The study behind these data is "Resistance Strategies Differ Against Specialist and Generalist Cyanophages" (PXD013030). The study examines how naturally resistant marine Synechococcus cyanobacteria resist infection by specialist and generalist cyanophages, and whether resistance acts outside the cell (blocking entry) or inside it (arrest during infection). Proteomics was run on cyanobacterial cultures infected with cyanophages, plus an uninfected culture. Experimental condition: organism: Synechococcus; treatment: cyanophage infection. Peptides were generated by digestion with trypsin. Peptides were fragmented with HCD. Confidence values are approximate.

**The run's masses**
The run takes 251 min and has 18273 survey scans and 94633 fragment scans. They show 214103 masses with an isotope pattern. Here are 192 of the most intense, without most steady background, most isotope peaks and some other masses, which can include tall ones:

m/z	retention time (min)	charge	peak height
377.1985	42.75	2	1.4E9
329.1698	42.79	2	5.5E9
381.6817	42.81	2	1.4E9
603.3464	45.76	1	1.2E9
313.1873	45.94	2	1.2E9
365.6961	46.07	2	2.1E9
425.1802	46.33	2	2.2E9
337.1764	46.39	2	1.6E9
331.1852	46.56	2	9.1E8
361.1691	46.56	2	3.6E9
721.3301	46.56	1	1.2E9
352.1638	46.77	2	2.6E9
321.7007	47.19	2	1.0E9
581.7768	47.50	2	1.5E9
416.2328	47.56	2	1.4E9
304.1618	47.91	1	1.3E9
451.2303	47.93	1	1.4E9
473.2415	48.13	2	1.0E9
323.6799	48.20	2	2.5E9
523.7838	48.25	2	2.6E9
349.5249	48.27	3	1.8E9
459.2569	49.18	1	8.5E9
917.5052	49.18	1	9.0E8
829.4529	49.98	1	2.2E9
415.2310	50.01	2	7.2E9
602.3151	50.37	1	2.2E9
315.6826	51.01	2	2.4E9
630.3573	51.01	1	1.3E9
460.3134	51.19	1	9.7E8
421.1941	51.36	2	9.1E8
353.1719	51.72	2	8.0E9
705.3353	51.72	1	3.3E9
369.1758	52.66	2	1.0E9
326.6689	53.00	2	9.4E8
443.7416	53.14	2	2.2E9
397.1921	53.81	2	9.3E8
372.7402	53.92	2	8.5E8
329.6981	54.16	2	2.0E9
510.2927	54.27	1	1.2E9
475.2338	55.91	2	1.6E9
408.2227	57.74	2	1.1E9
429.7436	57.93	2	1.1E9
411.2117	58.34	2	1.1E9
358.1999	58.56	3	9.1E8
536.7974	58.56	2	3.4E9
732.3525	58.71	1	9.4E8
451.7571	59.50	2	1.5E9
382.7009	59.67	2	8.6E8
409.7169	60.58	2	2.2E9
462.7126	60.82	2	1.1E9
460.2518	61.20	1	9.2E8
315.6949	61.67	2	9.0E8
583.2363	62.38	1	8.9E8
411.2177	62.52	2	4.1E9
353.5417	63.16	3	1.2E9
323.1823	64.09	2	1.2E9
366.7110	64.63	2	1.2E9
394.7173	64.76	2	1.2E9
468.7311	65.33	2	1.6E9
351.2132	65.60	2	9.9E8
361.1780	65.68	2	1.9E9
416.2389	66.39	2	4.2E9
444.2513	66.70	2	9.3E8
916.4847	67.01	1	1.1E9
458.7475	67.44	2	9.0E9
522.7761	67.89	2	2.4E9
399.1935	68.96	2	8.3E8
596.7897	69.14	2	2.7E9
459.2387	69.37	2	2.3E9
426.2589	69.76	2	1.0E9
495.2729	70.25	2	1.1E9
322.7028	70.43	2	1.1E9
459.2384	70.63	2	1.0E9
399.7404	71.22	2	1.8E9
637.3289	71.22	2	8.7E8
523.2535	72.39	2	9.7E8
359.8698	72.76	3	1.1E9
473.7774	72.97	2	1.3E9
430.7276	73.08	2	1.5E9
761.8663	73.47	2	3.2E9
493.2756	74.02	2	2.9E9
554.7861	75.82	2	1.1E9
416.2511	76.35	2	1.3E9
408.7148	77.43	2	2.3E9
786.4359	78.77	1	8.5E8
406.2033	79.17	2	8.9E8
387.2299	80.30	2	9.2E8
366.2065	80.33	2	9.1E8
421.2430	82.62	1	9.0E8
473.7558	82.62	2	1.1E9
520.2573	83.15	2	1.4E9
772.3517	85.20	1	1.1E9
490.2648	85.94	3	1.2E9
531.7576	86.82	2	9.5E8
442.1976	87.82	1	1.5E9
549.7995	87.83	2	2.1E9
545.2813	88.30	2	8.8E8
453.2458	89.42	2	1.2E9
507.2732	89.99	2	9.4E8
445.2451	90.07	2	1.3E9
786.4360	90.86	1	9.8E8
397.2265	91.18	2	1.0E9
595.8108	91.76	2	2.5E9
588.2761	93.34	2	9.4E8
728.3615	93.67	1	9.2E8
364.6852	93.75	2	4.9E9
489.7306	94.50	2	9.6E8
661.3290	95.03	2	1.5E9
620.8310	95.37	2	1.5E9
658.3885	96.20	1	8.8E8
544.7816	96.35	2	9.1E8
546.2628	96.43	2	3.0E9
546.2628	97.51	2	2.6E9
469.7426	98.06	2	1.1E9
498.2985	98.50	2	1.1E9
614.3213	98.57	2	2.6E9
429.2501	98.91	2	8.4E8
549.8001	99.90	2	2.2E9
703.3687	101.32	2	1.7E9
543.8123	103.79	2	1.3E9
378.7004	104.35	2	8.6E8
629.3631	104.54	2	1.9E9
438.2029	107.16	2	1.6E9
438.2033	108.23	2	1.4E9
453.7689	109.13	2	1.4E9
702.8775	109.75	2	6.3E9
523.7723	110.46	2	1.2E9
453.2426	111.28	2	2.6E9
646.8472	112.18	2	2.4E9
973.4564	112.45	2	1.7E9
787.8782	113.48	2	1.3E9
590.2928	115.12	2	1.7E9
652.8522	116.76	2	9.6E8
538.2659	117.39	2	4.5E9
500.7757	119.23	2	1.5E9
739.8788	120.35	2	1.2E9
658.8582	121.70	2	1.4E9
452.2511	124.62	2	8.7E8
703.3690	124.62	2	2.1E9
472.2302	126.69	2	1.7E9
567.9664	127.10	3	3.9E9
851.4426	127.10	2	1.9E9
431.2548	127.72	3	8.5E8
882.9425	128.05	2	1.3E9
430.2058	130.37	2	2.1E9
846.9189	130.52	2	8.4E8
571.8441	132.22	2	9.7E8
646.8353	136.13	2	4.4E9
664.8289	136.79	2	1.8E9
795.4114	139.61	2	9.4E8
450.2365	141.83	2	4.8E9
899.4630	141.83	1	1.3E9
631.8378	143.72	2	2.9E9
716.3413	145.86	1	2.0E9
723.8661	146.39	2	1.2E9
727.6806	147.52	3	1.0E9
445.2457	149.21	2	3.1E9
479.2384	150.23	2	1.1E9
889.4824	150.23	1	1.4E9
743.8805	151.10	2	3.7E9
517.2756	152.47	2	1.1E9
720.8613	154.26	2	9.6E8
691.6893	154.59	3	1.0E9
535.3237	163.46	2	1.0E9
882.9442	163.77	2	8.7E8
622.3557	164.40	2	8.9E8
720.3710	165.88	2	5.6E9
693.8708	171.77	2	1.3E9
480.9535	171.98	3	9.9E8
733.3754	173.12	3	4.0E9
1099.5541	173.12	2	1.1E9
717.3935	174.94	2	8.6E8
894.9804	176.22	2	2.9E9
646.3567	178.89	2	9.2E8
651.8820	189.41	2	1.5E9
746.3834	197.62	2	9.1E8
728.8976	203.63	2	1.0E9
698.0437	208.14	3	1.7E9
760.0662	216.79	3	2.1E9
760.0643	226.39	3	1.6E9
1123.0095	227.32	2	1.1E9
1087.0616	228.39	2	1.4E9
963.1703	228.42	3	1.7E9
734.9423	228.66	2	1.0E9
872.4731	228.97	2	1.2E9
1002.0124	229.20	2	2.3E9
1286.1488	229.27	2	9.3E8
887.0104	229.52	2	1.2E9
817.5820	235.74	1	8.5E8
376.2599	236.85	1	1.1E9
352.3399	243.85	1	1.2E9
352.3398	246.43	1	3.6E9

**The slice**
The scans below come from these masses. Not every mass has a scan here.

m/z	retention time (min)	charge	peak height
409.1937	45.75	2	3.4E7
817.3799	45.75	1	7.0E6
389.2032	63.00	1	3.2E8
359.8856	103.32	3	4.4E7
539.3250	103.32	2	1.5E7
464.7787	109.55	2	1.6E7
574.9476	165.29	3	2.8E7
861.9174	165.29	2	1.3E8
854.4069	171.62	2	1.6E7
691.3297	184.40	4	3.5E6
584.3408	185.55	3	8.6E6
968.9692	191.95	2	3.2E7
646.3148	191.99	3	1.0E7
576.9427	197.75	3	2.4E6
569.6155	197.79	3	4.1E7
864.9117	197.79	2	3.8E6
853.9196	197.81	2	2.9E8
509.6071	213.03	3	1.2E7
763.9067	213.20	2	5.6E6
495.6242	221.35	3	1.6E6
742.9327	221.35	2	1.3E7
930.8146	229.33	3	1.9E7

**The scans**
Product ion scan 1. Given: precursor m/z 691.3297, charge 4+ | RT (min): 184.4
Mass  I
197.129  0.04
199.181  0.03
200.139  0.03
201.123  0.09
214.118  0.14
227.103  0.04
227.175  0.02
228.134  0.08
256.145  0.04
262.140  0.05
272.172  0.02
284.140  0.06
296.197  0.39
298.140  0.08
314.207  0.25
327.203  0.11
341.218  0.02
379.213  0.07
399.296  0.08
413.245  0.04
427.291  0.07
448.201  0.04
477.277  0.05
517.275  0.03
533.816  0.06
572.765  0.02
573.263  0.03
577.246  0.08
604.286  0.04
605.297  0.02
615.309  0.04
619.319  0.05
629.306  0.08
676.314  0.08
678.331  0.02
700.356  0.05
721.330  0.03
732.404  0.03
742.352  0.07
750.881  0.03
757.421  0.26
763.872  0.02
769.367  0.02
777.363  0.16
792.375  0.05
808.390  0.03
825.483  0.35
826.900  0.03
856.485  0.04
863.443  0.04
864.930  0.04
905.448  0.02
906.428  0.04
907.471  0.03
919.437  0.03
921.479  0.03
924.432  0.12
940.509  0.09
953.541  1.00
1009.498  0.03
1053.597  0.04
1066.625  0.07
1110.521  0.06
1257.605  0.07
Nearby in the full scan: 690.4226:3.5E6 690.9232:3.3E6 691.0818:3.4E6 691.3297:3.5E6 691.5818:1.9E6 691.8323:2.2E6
First choice: AKDEMFAHTNIPEAPWFTVEAN(+0.98)DK - fairly confident, 85%
Peaks accounted for: 200.139: b2, 262.140: y2, 298.140: b3-NH3, 448.201: y4, 577.246: y5, 604.286: y10 2+, 676.314: y6, 678.331: b12 2+, 777.363: y7, 906.428: y8-H2O, 924.432: y8, 1110.521: y9

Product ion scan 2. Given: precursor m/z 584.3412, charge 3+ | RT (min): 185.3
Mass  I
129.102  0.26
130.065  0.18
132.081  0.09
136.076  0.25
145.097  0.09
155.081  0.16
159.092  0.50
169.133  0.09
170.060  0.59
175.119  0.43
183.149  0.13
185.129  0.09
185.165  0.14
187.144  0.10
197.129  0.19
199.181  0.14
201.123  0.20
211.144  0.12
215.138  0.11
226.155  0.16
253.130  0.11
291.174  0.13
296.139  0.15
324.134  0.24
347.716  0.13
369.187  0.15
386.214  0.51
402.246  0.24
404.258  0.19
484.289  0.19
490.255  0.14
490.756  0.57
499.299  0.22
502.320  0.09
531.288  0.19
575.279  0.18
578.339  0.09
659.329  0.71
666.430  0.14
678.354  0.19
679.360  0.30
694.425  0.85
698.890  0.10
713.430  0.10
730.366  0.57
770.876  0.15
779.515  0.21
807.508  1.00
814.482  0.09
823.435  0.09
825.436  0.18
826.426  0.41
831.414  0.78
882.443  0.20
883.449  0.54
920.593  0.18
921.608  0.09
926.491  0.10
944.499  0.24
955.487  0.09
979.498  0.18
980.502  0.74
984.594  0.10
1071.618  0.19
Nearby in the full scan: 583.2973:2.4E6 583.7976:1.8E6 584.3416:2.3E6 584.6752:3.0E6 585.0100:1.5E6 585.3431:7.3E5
First choice: VRD(+14.02)VPLLLTAC(+57.02)LPNR - tentative, 55% / VR(+14.02)DVPLLLTAC(+57.02)LPNR - doubtful, 30%
The peaks do not settle the modification site.
Fragments explained for the first candidate: 169.133: int(VP-CO), 175.119: y1, 183.149: int(PL-CO), 187.144: int(LT-CO), 197.129: int(VP), 211.144: int(PL), 215.138: int(LT), 291.174: b5 2+, 347.716: b6 2+, 369.187: y3-NH3, 386.214: y3, 404.258: b7 2+, 484.289: b4, 499.299: y4, 502.320: b9-H2O 2+, 578.339: precursor-H2O 3+, 659.329: y5, 666.430: a6, 694.425: b6, 730.366: y6, 779.515: a7, 807.508: b7, 831.414: y7, 920.593: b8, 926.491: y8-H2O, 944.499: y8

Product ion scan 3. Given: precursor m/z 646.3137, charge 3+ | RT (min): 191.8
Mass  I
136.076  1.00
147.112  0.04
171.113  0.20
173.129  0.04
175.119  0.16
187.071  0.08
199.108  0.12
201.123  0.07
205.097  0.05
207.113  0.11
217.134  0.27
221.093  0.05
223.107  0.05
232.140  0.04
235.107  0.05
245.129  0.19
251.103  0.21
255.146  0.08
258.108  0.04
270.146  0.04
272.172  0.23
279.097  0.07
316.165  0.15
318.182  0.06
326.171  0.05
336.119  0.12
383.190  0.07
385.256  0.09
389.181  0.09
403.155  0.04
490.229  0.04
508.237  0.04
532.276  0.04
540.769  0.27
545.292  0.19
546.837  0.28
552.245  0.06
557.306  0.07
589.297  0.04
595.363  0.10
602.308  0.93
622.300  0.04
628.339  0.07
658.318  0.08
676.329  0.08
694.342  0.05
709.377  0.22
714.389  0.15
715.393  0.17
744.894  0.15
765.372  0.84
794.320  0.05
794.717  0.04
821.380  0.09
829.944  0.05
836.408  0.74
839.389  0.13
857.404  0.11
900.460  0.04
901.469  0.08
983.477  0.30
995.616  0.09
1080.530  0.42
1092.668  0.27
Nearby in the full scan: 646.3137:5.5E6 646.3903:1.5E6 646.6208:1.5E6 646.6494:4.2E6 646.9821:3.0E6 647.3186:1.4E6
First choice: unknown

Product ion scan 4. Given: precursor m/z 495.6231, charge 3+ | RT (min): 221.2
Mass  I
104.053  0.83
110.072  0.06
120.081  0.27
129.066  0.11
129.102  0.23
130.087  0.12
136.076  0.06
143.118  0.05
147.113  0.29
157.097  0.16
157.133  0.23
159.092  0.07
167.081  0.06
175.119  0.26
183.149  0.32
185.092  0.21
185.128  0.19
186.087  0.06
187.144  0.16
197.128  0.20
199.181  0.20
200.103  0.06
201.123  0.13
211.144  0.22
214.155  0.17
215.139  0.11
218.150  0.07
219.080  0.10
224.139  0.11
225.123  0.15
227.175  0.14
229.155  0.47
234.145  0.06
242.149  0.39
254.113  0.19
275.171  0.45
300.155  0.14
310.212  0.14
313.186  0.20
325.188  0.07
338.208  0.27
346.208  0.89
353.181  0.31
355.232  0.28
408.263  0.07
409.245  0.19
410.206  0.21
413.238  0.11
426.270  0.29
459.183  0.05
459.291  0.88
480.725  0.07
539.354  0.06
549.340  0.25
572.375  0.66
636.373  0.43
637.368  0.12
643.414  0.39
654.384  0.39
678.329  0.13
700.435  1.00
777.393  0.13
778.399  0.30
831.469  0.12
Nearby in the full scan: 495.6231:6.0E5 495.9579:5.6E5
First choice: QLIALDMGALIAGAK - confident, 99%
Peaks accounted for: 104.053: M immonium, 129.066: int(GA), 129.102: y1-H2O, 130.087: y1-NH3, 147.113: y1, 157.133: int(IA-CO), 185.128: int(IA), 199.181: int(LI-CO), 200.103: int(AGA), 201.123: y2-NH3, 214.155: a2, 218.150: y2, 224.139: b2-H2O, 225.123: b2-NH3, 227.175: int(LI), 242.149: b2, 275.171: y3, 300.155: int(ALD), 313.186: int(IAGA), 338.208: b3-NH3, 346.208: y4, 355.232: b3, 408.263: b4-H2O, 409.245: b4-NH3, 413.238: int(IALD), 426.270: b4, 459.291: y5, 539.354: b5, 572.375: y6, 636.373: b6-H2O, 643.414: y7, 654.384: b6, 700.435: y8, 831.469: y9

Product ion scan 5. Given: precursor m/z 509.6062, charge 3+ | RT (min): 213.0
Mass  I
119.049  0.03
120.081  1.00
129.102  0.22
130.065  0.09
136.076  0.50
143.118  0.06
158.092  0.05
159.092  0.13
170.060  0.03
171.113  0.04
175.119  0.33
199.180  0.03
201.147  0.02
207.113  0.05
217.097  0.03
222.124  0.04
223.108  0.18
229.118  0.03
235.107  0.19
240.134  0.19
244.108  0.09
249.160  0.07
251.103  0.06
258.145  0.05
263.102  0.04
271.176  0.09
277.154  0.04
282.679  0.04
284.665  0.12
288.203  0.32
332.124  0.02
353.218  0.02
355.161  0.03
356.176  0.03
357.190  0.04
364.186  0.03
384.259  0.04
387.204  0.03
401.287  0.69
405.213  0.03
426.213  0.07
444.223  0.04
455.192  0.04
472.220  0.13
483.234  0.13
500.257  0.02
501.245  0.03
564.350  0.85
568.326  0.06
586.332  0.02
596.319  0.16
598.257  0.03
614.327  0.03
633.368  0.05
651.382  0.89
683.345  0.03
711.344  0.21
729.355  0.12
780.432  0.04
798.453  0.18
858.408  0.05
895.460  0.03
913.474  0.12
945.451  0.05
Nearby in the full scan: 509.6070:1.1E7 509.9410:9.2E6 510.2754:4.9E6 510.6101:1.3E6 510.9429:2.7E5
First choice: EKWGIDFSYLLR - confident, 99%
Peaks accounted for: 120.081: F immonium, 136.076: Y immonium, 143.118: int(GI-CO), 158.092: y1-NH3, 159.092: W immonium, 171.113: int(GI), 175.119: y1, 201.147: y3 2+, 207.113: int(FS-CO), 217.097: int(FS-H2O), 223.108: int(SY-CO), 229.118: int(ID), 235.107: int(FS), 240.134: b2-H2O, 244.108: int(WG), 249.160: int(YL-CO), 251.103: int(SY), 258.145: b2, 263.102: int(DF), 271.176: y2-NH3, 277.154: int(YL), 282.679: y4 2+, 288.203: y2, 356.176: b6-H2O 2+, 357.190: int(WGI), 364.186: int(SYL), 384.259: y3-NH3, 401.287: y3, 426.213: b3-H2O, 444.223: b3, 472.220: int(WGID), 483.234: b4-H2O, 501.245: b4, 564.350: y4, 586.332: a5, 596.319: b5-H2O, 614.327: b5, 633.368: y5-H2O, 651.382: y5, 711.344: b6-H2O, 729.355: b6, 780.432: y6-H2O, 798.453: y6, 858.408: b7-H2O, 895.460: y7-H2O, 913.474: y7, 945.451: b8-H2O

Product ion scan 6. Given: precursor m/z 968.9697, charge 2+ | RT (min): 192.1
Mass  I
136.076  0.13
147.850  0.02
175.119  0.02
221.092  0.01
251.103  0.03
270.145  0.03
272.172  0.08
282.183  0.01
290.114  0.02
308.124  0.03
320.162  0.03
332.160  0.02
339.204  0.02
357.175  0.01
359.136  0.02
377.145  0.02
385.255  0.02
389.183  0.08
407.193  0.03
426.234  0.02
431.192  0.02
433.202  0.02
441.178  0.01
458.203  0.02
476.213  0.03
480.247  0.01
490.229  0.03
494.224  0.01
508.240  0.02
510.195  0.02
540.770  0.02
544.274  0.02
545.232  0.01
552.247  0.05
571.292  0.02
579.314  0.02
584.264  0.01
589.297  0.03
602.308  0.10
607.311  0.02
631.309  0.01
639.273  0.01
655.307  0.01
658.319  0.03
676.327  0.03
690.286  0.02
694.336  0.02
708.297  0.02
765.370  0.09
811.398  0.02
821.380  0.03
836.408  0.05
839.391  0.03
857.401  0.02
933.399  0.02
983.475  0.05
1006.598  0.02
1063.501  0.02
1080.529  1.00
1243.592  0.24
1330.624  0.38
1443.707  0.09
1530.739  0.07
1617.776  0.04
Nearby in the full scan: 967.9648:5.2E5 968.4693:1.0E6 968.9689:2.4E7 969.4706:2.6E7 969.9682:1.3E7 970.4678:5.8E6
First choice: unknown

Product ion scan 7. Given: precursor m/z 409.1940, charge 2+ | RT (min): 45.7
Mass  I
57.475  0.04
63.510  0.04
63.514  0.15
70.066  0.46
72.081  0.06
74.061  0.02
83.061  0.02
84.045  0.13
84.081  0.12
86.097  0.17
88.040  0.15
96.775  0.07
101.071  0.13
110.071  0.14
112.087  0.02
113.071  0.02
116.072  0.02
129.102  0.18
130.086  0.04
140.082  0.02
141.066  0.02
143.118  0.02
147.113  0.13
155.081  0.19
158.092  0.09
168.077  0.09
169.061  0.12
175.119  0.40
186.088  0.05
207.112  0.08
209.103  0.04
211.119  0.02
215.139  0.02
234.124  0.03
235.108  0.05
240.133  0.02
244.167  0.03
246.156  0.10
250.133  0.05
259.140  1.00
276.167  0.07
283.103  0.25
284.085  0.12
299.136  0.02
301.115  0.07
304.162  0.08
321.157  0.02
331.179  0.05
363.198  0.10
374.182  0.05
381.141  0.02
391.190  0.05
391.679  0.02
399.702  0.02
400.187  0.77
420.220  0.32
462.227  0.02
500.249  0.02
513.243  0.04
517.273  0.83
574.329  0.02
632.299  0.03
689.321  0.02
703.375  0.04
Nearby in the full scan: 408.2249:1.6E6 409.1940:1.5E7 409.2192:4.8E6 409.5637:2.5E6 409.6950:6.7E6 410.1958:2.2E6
First choice: QGDPGSTR - confident, 99%
Peaks accounted for: 70.066: P immonium, 74.061: T immonium, 84.045: Q-NH3 immonium, 88.040: D immonium, 101.071: a1, 112.087: R-NH3 immonium, 155.081: int(PG), 158.092: a2, 168.077: b2-H2O, 169.061: b2-NH3, 175.119: y1, 186.088: b2, 250.133: y5-H2O 2+, 259.140: y5 2+, 276.167: y2, 283.103: b3-H2O, 284.085: b3-NH3, 301.115: b3, 363.198: y3, 381.141: b4-NH3, 400.187: precursor-H2O 2+, 420.220: y4, 500.249: y5-NH3, 517.273: y5, 632.299: y6, 689.321: y7

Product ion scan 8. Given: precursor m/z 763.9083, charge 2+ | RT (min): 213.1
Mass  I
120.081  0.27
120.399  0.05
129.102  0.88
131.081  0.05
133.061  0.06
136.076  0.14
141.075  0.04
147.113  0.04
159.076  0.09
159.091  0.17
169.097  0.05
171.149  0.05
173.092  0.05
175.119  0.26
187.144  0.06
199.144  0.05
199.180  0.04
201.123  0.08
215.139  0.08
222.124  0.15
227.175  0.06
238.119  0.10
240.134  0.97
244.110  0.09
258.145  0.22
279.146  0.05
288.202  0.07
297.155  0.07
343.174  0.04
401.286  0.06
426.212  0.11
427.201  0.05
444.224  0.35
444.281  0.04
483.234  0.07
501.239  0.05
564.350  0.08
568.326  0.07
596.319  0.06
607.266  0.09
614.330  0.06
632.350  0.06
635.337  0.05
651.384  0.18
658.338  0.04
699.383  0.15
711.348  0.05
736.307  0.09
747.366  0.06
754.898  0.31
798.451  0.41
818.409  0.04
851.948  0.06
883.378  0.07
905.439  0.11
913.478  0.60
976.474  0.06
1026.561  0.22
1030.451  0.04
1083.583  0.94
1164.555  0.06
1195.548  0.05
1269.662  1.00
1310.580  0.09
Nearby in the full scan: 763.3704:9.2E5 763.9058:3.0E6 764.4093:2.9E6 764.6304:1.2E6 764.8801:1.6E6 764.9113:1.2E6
The same neutral mass as scan 5, in a different charge state and at about the same time. The peaks in common include scan 5's b5, y1, y2, y3, y4, y5, y6 and y7.
First choice: EKWGIDFSYLLR - confident, 99%
Peaks accounted for: 120.081: F immonium, 136.076: Y immonium, 159.091: W immonium, 175.119: y1, 199.180: int(LL-CO), 227.175: int(LL), 240.134: b2-H2O, 258.145: b2, 288.202: y2, 401.286: y3, 426.212: b3-H2O, 427.201: b3-NH3, 444.224: b3, 483.234: b4-H2O, 564.350: y4, 596.319: b5-H2O, 614.330: b5, 635.337: y10 2+, 651.384: y5, 699.383: y11 2+, 711.348: b6-H2O, 754.898: precursor-H2O 2+, 798.451: y6, 913.478: y7, 1026.561: y8, 1083.583: y9, 1269.662: y10

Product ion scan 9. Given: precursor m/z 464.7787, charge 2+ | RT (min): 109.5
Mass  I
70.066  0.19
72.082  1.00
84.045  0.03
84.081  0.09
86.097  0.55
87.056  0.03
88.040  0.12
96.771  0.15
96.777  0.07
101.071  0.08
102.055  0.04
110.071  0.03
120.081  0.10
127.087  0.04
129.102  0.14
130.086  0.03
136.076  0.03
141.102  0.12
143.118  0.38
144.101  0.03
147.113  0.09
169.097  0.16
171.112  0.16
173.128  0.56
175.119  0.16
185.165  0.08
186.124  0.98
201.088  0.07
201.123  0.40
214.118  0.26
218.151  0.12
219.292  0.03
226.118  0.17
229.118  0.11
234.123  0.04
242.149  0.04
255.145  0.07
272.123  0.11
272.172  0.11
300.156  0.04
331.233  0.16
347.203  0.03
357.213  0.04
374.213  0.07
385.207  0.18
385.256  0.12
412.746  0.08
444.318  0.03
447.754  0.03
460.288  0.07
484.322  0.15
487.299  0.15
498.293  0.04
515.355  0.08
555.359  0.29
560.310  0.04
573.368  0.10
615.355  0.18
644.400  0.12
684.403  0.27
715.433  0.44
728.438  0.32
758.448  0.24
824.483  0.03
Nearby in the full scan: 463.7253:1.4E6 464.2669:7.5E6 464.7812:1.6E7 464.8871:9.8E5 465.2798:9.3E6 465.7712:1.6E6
First choice: VTLQLAQR - leaning, 75%
Peaks accounted for: 72.082: V immonium, 84.045: Q-NH3 immonium, 86.097: L/I immonium, 101.071: Q immonium, 173.128: a2, 175.119: y1, 201.123: b2, 374.213: y3, 487.299: y4, 615.355: y5, 728.438: y6

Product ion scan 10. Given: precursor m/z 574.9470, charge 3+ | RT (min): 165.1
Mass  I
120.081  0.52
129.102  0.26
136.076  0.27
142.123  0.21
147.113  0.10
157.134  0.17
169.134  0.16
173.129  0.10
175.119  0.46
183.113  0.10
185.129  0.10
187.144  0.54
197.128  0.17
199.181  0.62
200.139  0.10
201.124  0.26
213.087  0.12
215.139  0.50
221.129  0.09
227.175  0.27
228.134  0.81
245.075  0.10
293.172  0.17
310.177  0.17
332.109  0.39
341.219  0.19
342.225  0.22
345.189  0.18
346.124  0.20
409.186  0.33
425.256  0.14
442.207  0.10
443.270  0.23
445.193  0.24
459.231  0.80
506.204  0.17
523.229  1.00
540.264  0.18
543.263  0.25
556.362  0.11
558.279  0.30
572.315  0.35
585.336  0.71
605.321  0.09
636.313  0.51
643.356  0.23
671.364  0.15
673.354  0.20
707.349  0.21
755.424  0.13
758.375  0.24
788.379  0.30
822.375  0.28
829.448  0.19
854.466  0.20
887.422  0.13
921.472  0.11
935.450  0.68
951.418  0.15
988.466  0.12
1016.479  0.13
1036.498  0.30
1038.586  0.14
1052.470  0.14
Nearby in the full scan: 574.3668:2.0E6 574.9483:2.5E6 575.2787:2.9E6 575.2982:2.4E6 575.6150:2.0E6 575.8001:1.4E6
First choice: LLTDDITEDALNSM(+15.99)R - confident, 99%
Peaks accounted for: 175.119: y1, 199.181: a2, 227.175: b2, 332.109: int(TDD), 345.189: y3-CH4SO, 346.124: int(TED), 409.186: y3, 445.193: int(LTDD), 459.231: y4-CH4SO, 506.204: y4-NH3, 523.229: y4, 540.264: b5-H2O, 558.279: b5, 572.315: y5-CH4SO, 636.313: y5, 643.356: y6-CH4SO, 671.364: b6, 707.349: y6, 758.375: y7-CH4SO, 822.375: y7, 887.422: y8-CH4SO, 951.418: y8, 988.466: y9-CH4SO, 1016.479: b9, 1052.470: y9

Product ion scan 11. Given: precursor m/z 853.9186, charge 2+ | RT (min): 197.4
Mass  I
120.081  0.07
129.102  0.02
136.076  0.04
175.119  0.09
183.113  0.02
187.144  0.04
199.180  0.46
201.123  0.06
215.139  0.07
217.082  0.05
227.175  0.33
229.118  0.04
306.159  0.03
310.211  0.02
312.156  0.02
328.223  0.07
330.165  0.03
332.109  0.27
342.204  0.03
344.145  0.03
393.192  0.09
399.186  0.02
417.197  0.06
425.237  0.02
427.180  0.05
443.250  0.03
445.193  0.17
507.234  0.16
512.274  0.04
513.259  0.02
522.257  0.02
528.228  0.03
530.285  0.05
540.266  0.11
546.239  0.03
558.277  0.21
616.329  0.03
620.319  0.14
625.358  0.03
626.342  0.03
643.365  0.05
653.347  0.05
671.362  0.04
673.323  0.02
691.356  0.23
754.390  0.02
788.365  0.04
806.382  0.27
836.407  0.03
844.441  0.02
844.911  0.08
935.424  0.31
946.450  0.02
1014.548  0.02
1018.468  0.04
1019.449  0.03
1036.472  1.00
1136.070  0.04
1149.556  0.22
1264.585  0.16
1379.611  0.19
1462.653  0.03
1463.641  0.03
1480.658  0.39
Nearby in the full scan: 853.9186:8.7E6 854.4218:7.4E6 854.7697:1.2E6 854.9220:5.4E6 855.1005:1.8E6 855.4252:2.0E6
Relative to scan 10, this peptide measures about 16.00 Da lighter. Recurring here: that scan's b2, b5, b6 and y1. Moved by the same mass: scan 10's y3 to 393.192, y4 to 507.234, y5 to 620.319, y6 to 691.356, y7 to 806.382.
First choice: LLTDDITEDALNSMR - confident, 99%
Peaks accounted for: 175.119: y1, 187.144: int(LT-CO), 199.180: a2, 201.123: int(DI-CO), 215.139: int(LT), 217.082: int(TD), 227.175: b2, 229.118: int(DI), 306.159: y2, 310.211: b3-H2O, 312.156: int(LTD-H2O), 328.223: b3, 330.165: int(LTD), 332.109: int(TDD), 344.145: int(DDI), 393.192: y3, 425.237: b4-H2O, 443.250: b4, 445.193: int(LTDD), 507.234: y4, 530.285: a5, 540.266: b5-H2O, 558.277: b5, 620.319: y5, 643.365: a6, 653.347: b6-H2O, 671.362: b6, 691.356: y6, 788.365: y7-H2O, 806.382: y7, 844.911: precursor-H2O 2+, 935.424: y8, 1018.468: y9-H2O, 1019.449: y9-NH3, 1036.472: y9, 1149.556: y10, 1264.585: y11, 1379.611: y12, 1462.653: y13-H2O, 1463.641: y13-NH3, 1480.658: y13

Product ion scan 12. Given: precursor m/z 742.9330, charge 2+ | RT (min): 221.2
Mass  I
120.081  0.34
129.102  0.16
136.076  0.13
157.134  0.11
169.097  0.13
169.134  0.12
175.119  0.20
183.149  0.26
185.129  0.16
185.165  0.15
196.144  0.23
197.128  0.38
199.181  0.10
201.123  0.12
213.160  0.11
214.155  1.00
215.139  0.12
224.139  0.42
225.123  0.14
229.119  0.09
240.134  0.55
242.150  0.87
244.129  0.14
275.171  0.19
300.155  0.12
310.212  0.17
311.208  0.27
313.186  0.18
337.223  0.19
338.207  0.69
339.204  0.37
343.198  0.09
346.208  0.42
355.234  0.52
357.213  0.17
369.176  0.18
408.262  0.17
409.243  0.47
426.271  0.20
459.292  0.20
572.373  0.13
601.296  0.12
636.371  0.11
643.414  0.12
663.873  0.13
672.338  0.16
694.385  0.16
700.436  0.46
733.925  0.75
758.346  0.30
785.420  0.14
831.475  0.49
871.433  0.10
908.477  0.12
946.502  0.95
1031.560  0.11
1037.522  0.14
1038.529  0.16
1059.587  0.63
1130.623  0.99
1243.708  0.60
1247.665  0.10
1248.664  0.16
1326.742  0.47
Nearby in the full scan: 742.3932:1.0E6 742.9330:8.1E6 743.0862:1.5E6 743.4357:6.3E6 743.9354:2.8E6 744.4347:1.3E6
The same neutral mass as scan 4, in a different charge state and at about the same time. Shared peaks include that scan's b4, y3, y4, y5, y6, y7, y8 and y9.
First choice: QLIALDMGALIAGAK - confident, 99%
Peaks accounted for: 129.102: y1-H2O, 157.134: int(IA-CO), 185.129: int(IA), 201.123: y2-NH3, 214.155: a2, 224.139: b2-H2O, 225.123: b2-NH3, 229.119: int(LD), 242.150: b2, 275.171: y3, 300.155: int(ALD), 313.186: int(IAGA), 337.223: b3-H2O, 338.207: b3-NH3, 346.208: y4, 355.234: b3, 408.262: b4-H2O, 409.243: b4-NH3, 426.271: b4, 459.292: y5, 572.373: y6, 636.371: b6-H2O, 643.414: y7, 700.436: y8, 733.925: precursor-H2O 2+, 785.420: b7, 831.475: y9, 946.502: y10, 1059.587: y11, 1130.623: y12, 1243.708: y13

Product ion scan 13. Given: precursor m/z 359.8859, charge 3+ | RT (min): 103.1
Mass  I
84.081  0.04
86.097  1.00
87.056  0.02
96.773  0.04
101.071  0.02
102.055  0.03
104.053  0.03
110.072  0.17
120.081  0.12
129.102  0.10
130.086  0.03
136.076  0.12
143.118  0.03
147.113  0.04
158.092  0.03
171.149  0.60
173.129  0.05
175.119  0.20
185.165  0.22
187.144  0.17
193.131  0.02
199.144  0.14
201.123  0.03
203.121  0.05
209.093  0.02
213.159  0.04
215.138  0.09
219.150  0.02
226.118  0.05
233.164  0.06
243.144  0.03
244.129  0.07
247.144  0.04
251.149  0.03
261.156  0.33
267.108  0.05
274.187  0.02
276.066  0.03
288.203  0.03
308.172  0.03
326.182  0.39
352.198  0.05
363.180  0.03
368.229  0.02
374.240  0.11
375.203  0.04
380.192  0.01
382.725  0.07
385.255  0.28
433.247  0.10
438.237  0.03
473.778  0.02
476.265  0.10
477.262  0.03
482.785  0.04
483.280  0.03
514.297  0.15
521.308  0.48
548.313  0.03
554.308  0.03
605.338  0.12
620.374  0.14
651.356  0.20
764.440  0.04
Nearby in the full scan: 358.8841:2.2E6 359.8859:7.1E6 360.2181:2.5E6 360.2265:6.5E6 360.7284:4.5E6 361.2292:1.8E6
First choice: LVTLHEPIR - confident, 99%
Peaks accounted for: 86.097: L/I immonium, 102.055: E immonium, 110.072: H immonium, 158.092: y1-NH3, 173.129: int(VT-CO), 175.119: y1, 185.165: a2, 187.144: int(TL-CO), 193.131: y3 2+, 201.123: int(VT), 213.159: b2, 215.138: int(TL), 251.149: int(LH), 267.108: int(HE), 288.203: y2, 326.182: y5 2+, 352.198: int(TLH), 368.229: y3-NH3, 380.192: int(LHE), 382.725: y6 2+, 385.255: y3, 433.247: y7 2+, 473.778: y8-H2O 2+, 482.785: y8 2+, 514.297: y4, 651.356: y5, 764.440: y6

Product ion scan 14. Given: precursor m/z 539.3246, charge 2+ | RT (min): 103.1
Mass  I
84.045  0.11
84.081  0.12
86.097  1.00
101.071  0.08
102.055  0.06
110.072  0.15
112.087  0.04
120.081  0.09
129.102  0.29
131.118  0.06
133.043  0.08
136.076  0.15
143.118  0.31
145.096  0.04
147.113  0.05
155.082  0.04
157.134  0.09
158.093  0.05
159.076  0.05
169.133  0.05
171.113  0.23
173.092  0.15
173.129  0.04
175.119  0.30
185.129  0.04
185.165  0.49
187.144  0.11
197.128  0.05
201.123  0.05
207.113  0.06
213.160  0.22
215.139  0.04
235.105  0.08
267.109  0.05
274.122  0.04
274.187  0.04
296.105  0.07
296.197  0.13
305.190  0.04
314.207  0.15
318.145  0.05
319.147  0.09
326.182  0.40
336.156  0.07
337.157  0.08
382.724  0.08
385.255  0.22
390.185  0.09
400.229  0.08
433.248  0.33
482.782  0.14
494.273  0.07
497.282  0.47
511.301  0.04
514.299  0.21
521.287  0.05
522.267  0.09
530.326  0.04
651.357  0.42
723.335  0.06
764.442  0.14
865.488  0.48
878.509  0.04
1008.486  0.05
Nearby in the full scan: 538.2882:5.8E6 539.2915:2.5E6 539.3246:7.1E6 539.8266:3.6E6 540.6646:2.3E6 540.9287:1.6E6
The same neutral mass as scan 13, in a different charge state and at about the same time. Recurring here: scan 13's y3, y4, y5, y5 2+, y6, y6 2+, y7 2+ and y8 2+.
First choice: LVTLHEPIR - confident, 99%
Peaks accounted for: 84.045: E-H2O immonium, 86.097: L/I immonium, 102.055: E immonium, 110.072: H immonium, 112.087: R-NH3 immonium, 158.093: y1-NH3, 173.129: int(VT-CO), 175.119: y1, 185.165: a2, 187.144: int(TL-CO), 197.128: int(TL-H2O), 201.123: int(VT), 213.160: b2, 215.139: int(TL), 267.109: int(HE), 296.197: b3-H2O, 314.207: b3, 326.182: y5 2+, 382.724: y6 2+, 385.255: y3, 433.248: y7 2+, 482.782: y8 2+, 514.299: y4, 651.357: y5, 764.442: y6, 865.488: y7

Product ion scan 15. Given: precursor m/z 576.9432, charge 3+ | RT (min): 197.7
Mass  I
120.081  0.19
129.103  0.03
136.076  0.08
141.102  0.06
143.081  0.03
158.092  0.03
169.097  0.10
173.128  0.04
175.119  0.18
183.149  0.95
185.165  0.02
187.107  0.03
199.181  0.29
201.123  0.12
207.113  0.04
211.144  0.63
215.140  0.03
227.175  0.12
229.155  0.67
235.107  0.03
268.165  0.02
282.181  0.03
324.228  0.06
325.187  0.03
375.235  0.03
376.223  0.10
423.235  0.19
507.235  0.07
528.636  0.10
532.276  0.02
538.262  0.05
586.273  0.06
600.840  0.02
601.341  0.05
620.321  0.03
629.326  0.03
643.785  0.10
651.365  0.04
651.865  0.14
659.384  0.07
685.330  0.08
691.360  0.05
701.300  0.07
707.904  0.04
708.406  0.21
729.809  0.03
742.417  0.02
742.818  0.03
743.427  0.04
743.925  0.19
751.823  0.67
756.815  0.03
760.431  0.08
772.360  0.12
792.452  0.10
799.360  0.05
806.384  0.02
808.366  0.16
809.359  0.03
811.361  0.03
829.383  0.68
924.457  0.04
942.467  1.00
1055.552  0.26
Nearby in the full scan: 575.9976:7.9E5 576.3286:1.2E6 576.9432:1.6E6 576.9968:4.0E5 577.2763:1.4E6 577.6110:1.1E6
Against scan 11, the neutral mass is about 21.99 Da heavier. The peaks in common include scan 11's b2, y1, y4, y5, y6 and y7.
First choice: LLTDDITEDALNSMR and a sodium ion in place of a proton (+21.982 Da), position not fixed by the fragments - fairly confident, 90%
Peaks accounted for: 158.092: y1-NH3, 175.119: y1, 199.181: a2, 227.175: b2, 507.235: y4, 586.273: y10 2+, 620.321: y5, 643.785: y11 2+, 691.360: y6, 701.300: y12 2+, 742.818: y13-H2O 2+, 751.823: y13 2+, 799.360: y14-H2O 2+, 806.384: y7, 808.366: y14 2+

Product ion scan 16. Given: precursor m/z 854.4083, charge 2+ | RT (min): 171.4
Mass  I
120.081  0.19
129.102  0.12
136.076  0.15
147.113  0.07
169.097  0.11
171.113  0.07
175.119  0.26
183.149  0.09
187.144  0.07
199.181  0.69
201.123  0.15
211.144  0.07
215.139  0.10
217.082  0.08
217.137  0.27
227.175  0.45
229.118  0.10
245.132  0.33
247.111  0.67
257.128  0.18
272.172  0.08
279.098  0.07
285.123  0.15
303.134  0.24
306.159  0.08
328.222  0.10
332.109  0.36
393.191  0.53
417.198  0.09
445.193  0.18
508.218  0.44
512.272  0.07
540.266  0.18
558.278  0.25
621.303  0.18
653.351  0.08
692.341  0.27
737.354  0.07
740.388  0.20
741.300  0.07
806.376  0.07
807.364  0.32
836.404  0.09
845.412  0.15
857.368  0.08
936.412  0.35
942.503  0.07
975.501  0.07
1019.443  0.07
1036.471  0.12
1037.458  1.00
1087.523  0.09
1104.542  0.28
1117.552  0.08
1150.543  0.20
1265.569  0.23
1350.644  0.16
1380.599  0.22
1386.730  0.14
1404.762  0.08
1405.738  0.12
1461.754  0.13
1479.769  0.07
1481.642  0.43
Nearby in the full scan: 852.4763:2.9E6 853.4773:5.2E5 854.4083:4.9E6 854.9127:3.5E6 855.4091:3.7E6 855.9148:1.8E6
Against scan 11, the neutral mass is about 0.98 Da heavier. The peaks in common include that scan's b2, b3, b5, y1, y2 and y3. Shifted by that mass: that scan's y4 to 508.218, y5 to 621.303, y6 to 692.341, y7 to 807.364, y8 to 936.412.
First choice: LLTDDITEDALN(+0.98)SMR - confident, 99%
Peaks accounted for: 175.119: y1, 187.144: int(LT-CO), 199.181: a2, 201.123: int(DI-CO), 215.139: int(LT), 217.082: int(TD), 227.175: b2, 229.118: int(DI), 306.159: y2, 328.222: b3, 332.109: int(TDD), 393.191: y3, 445.193: int(LTDD), 508.218: y4, 540.266: b5-H2O, 558.278: b5, 621.303: y5, 653.351: b6-H2O, 692.341: y6, 807.364: y7, 845.412: precursor-H2O 2+, 936.412: y8, 1019.443: y9-H2O, 1037.458: y9, 1087.523: b10, 1150.543: y10, 1265.569: y11, 1380.599: y12, 1481.642: y13

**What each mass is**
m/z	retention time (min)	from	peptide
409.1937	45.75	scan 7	QGDPGSTR
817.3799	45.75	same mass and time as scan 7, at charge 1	QGDPGSTR
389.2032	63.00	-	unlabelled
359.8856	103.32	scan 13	LVTLHEPIR
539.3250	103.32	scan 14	LVTLHEPIR
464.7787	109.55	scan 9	VTLQLAQR (uncertain)
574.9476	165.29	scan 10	LLTDDITEDALNSM(+15.99)R
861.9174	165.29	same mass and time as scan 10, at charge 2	LLTDDITEDALNSM(+15.99)R
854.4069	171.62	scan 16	LLTDDITEDALN(+0.98)SMR
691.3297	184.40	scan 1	AKDEMFAHTNIPEAPWFTVEAN(+0.98)DK
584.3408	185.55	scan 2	VRD(+14.02)VPLLLTAC(+57.02)LPNR (site uncertain)
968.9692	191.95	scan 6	unlabelled
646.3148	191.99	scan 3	unlabelled
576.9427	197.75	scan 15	LLTDDITEDALNSMR, carrying a sodium ion in place of a proton (+21.982 Da) at an undetermined site
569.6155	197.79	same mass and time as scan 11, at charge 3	LLTDDITEDALNSMR
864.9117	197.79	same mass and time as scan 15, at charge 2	LLTDDITEDALNSMR + a sodium ion in place of a proton (+21.982 Da) (site open)
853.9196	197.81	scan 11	LLTDDITEDALNSMR
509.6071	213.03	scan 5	EKWGIDFSYLLR
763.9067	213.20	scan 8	EKWGIDFSYLLR
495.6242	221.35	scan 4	QLIALDMGALIAGAK
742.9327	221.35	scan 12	QLIALDMGALIAGAK
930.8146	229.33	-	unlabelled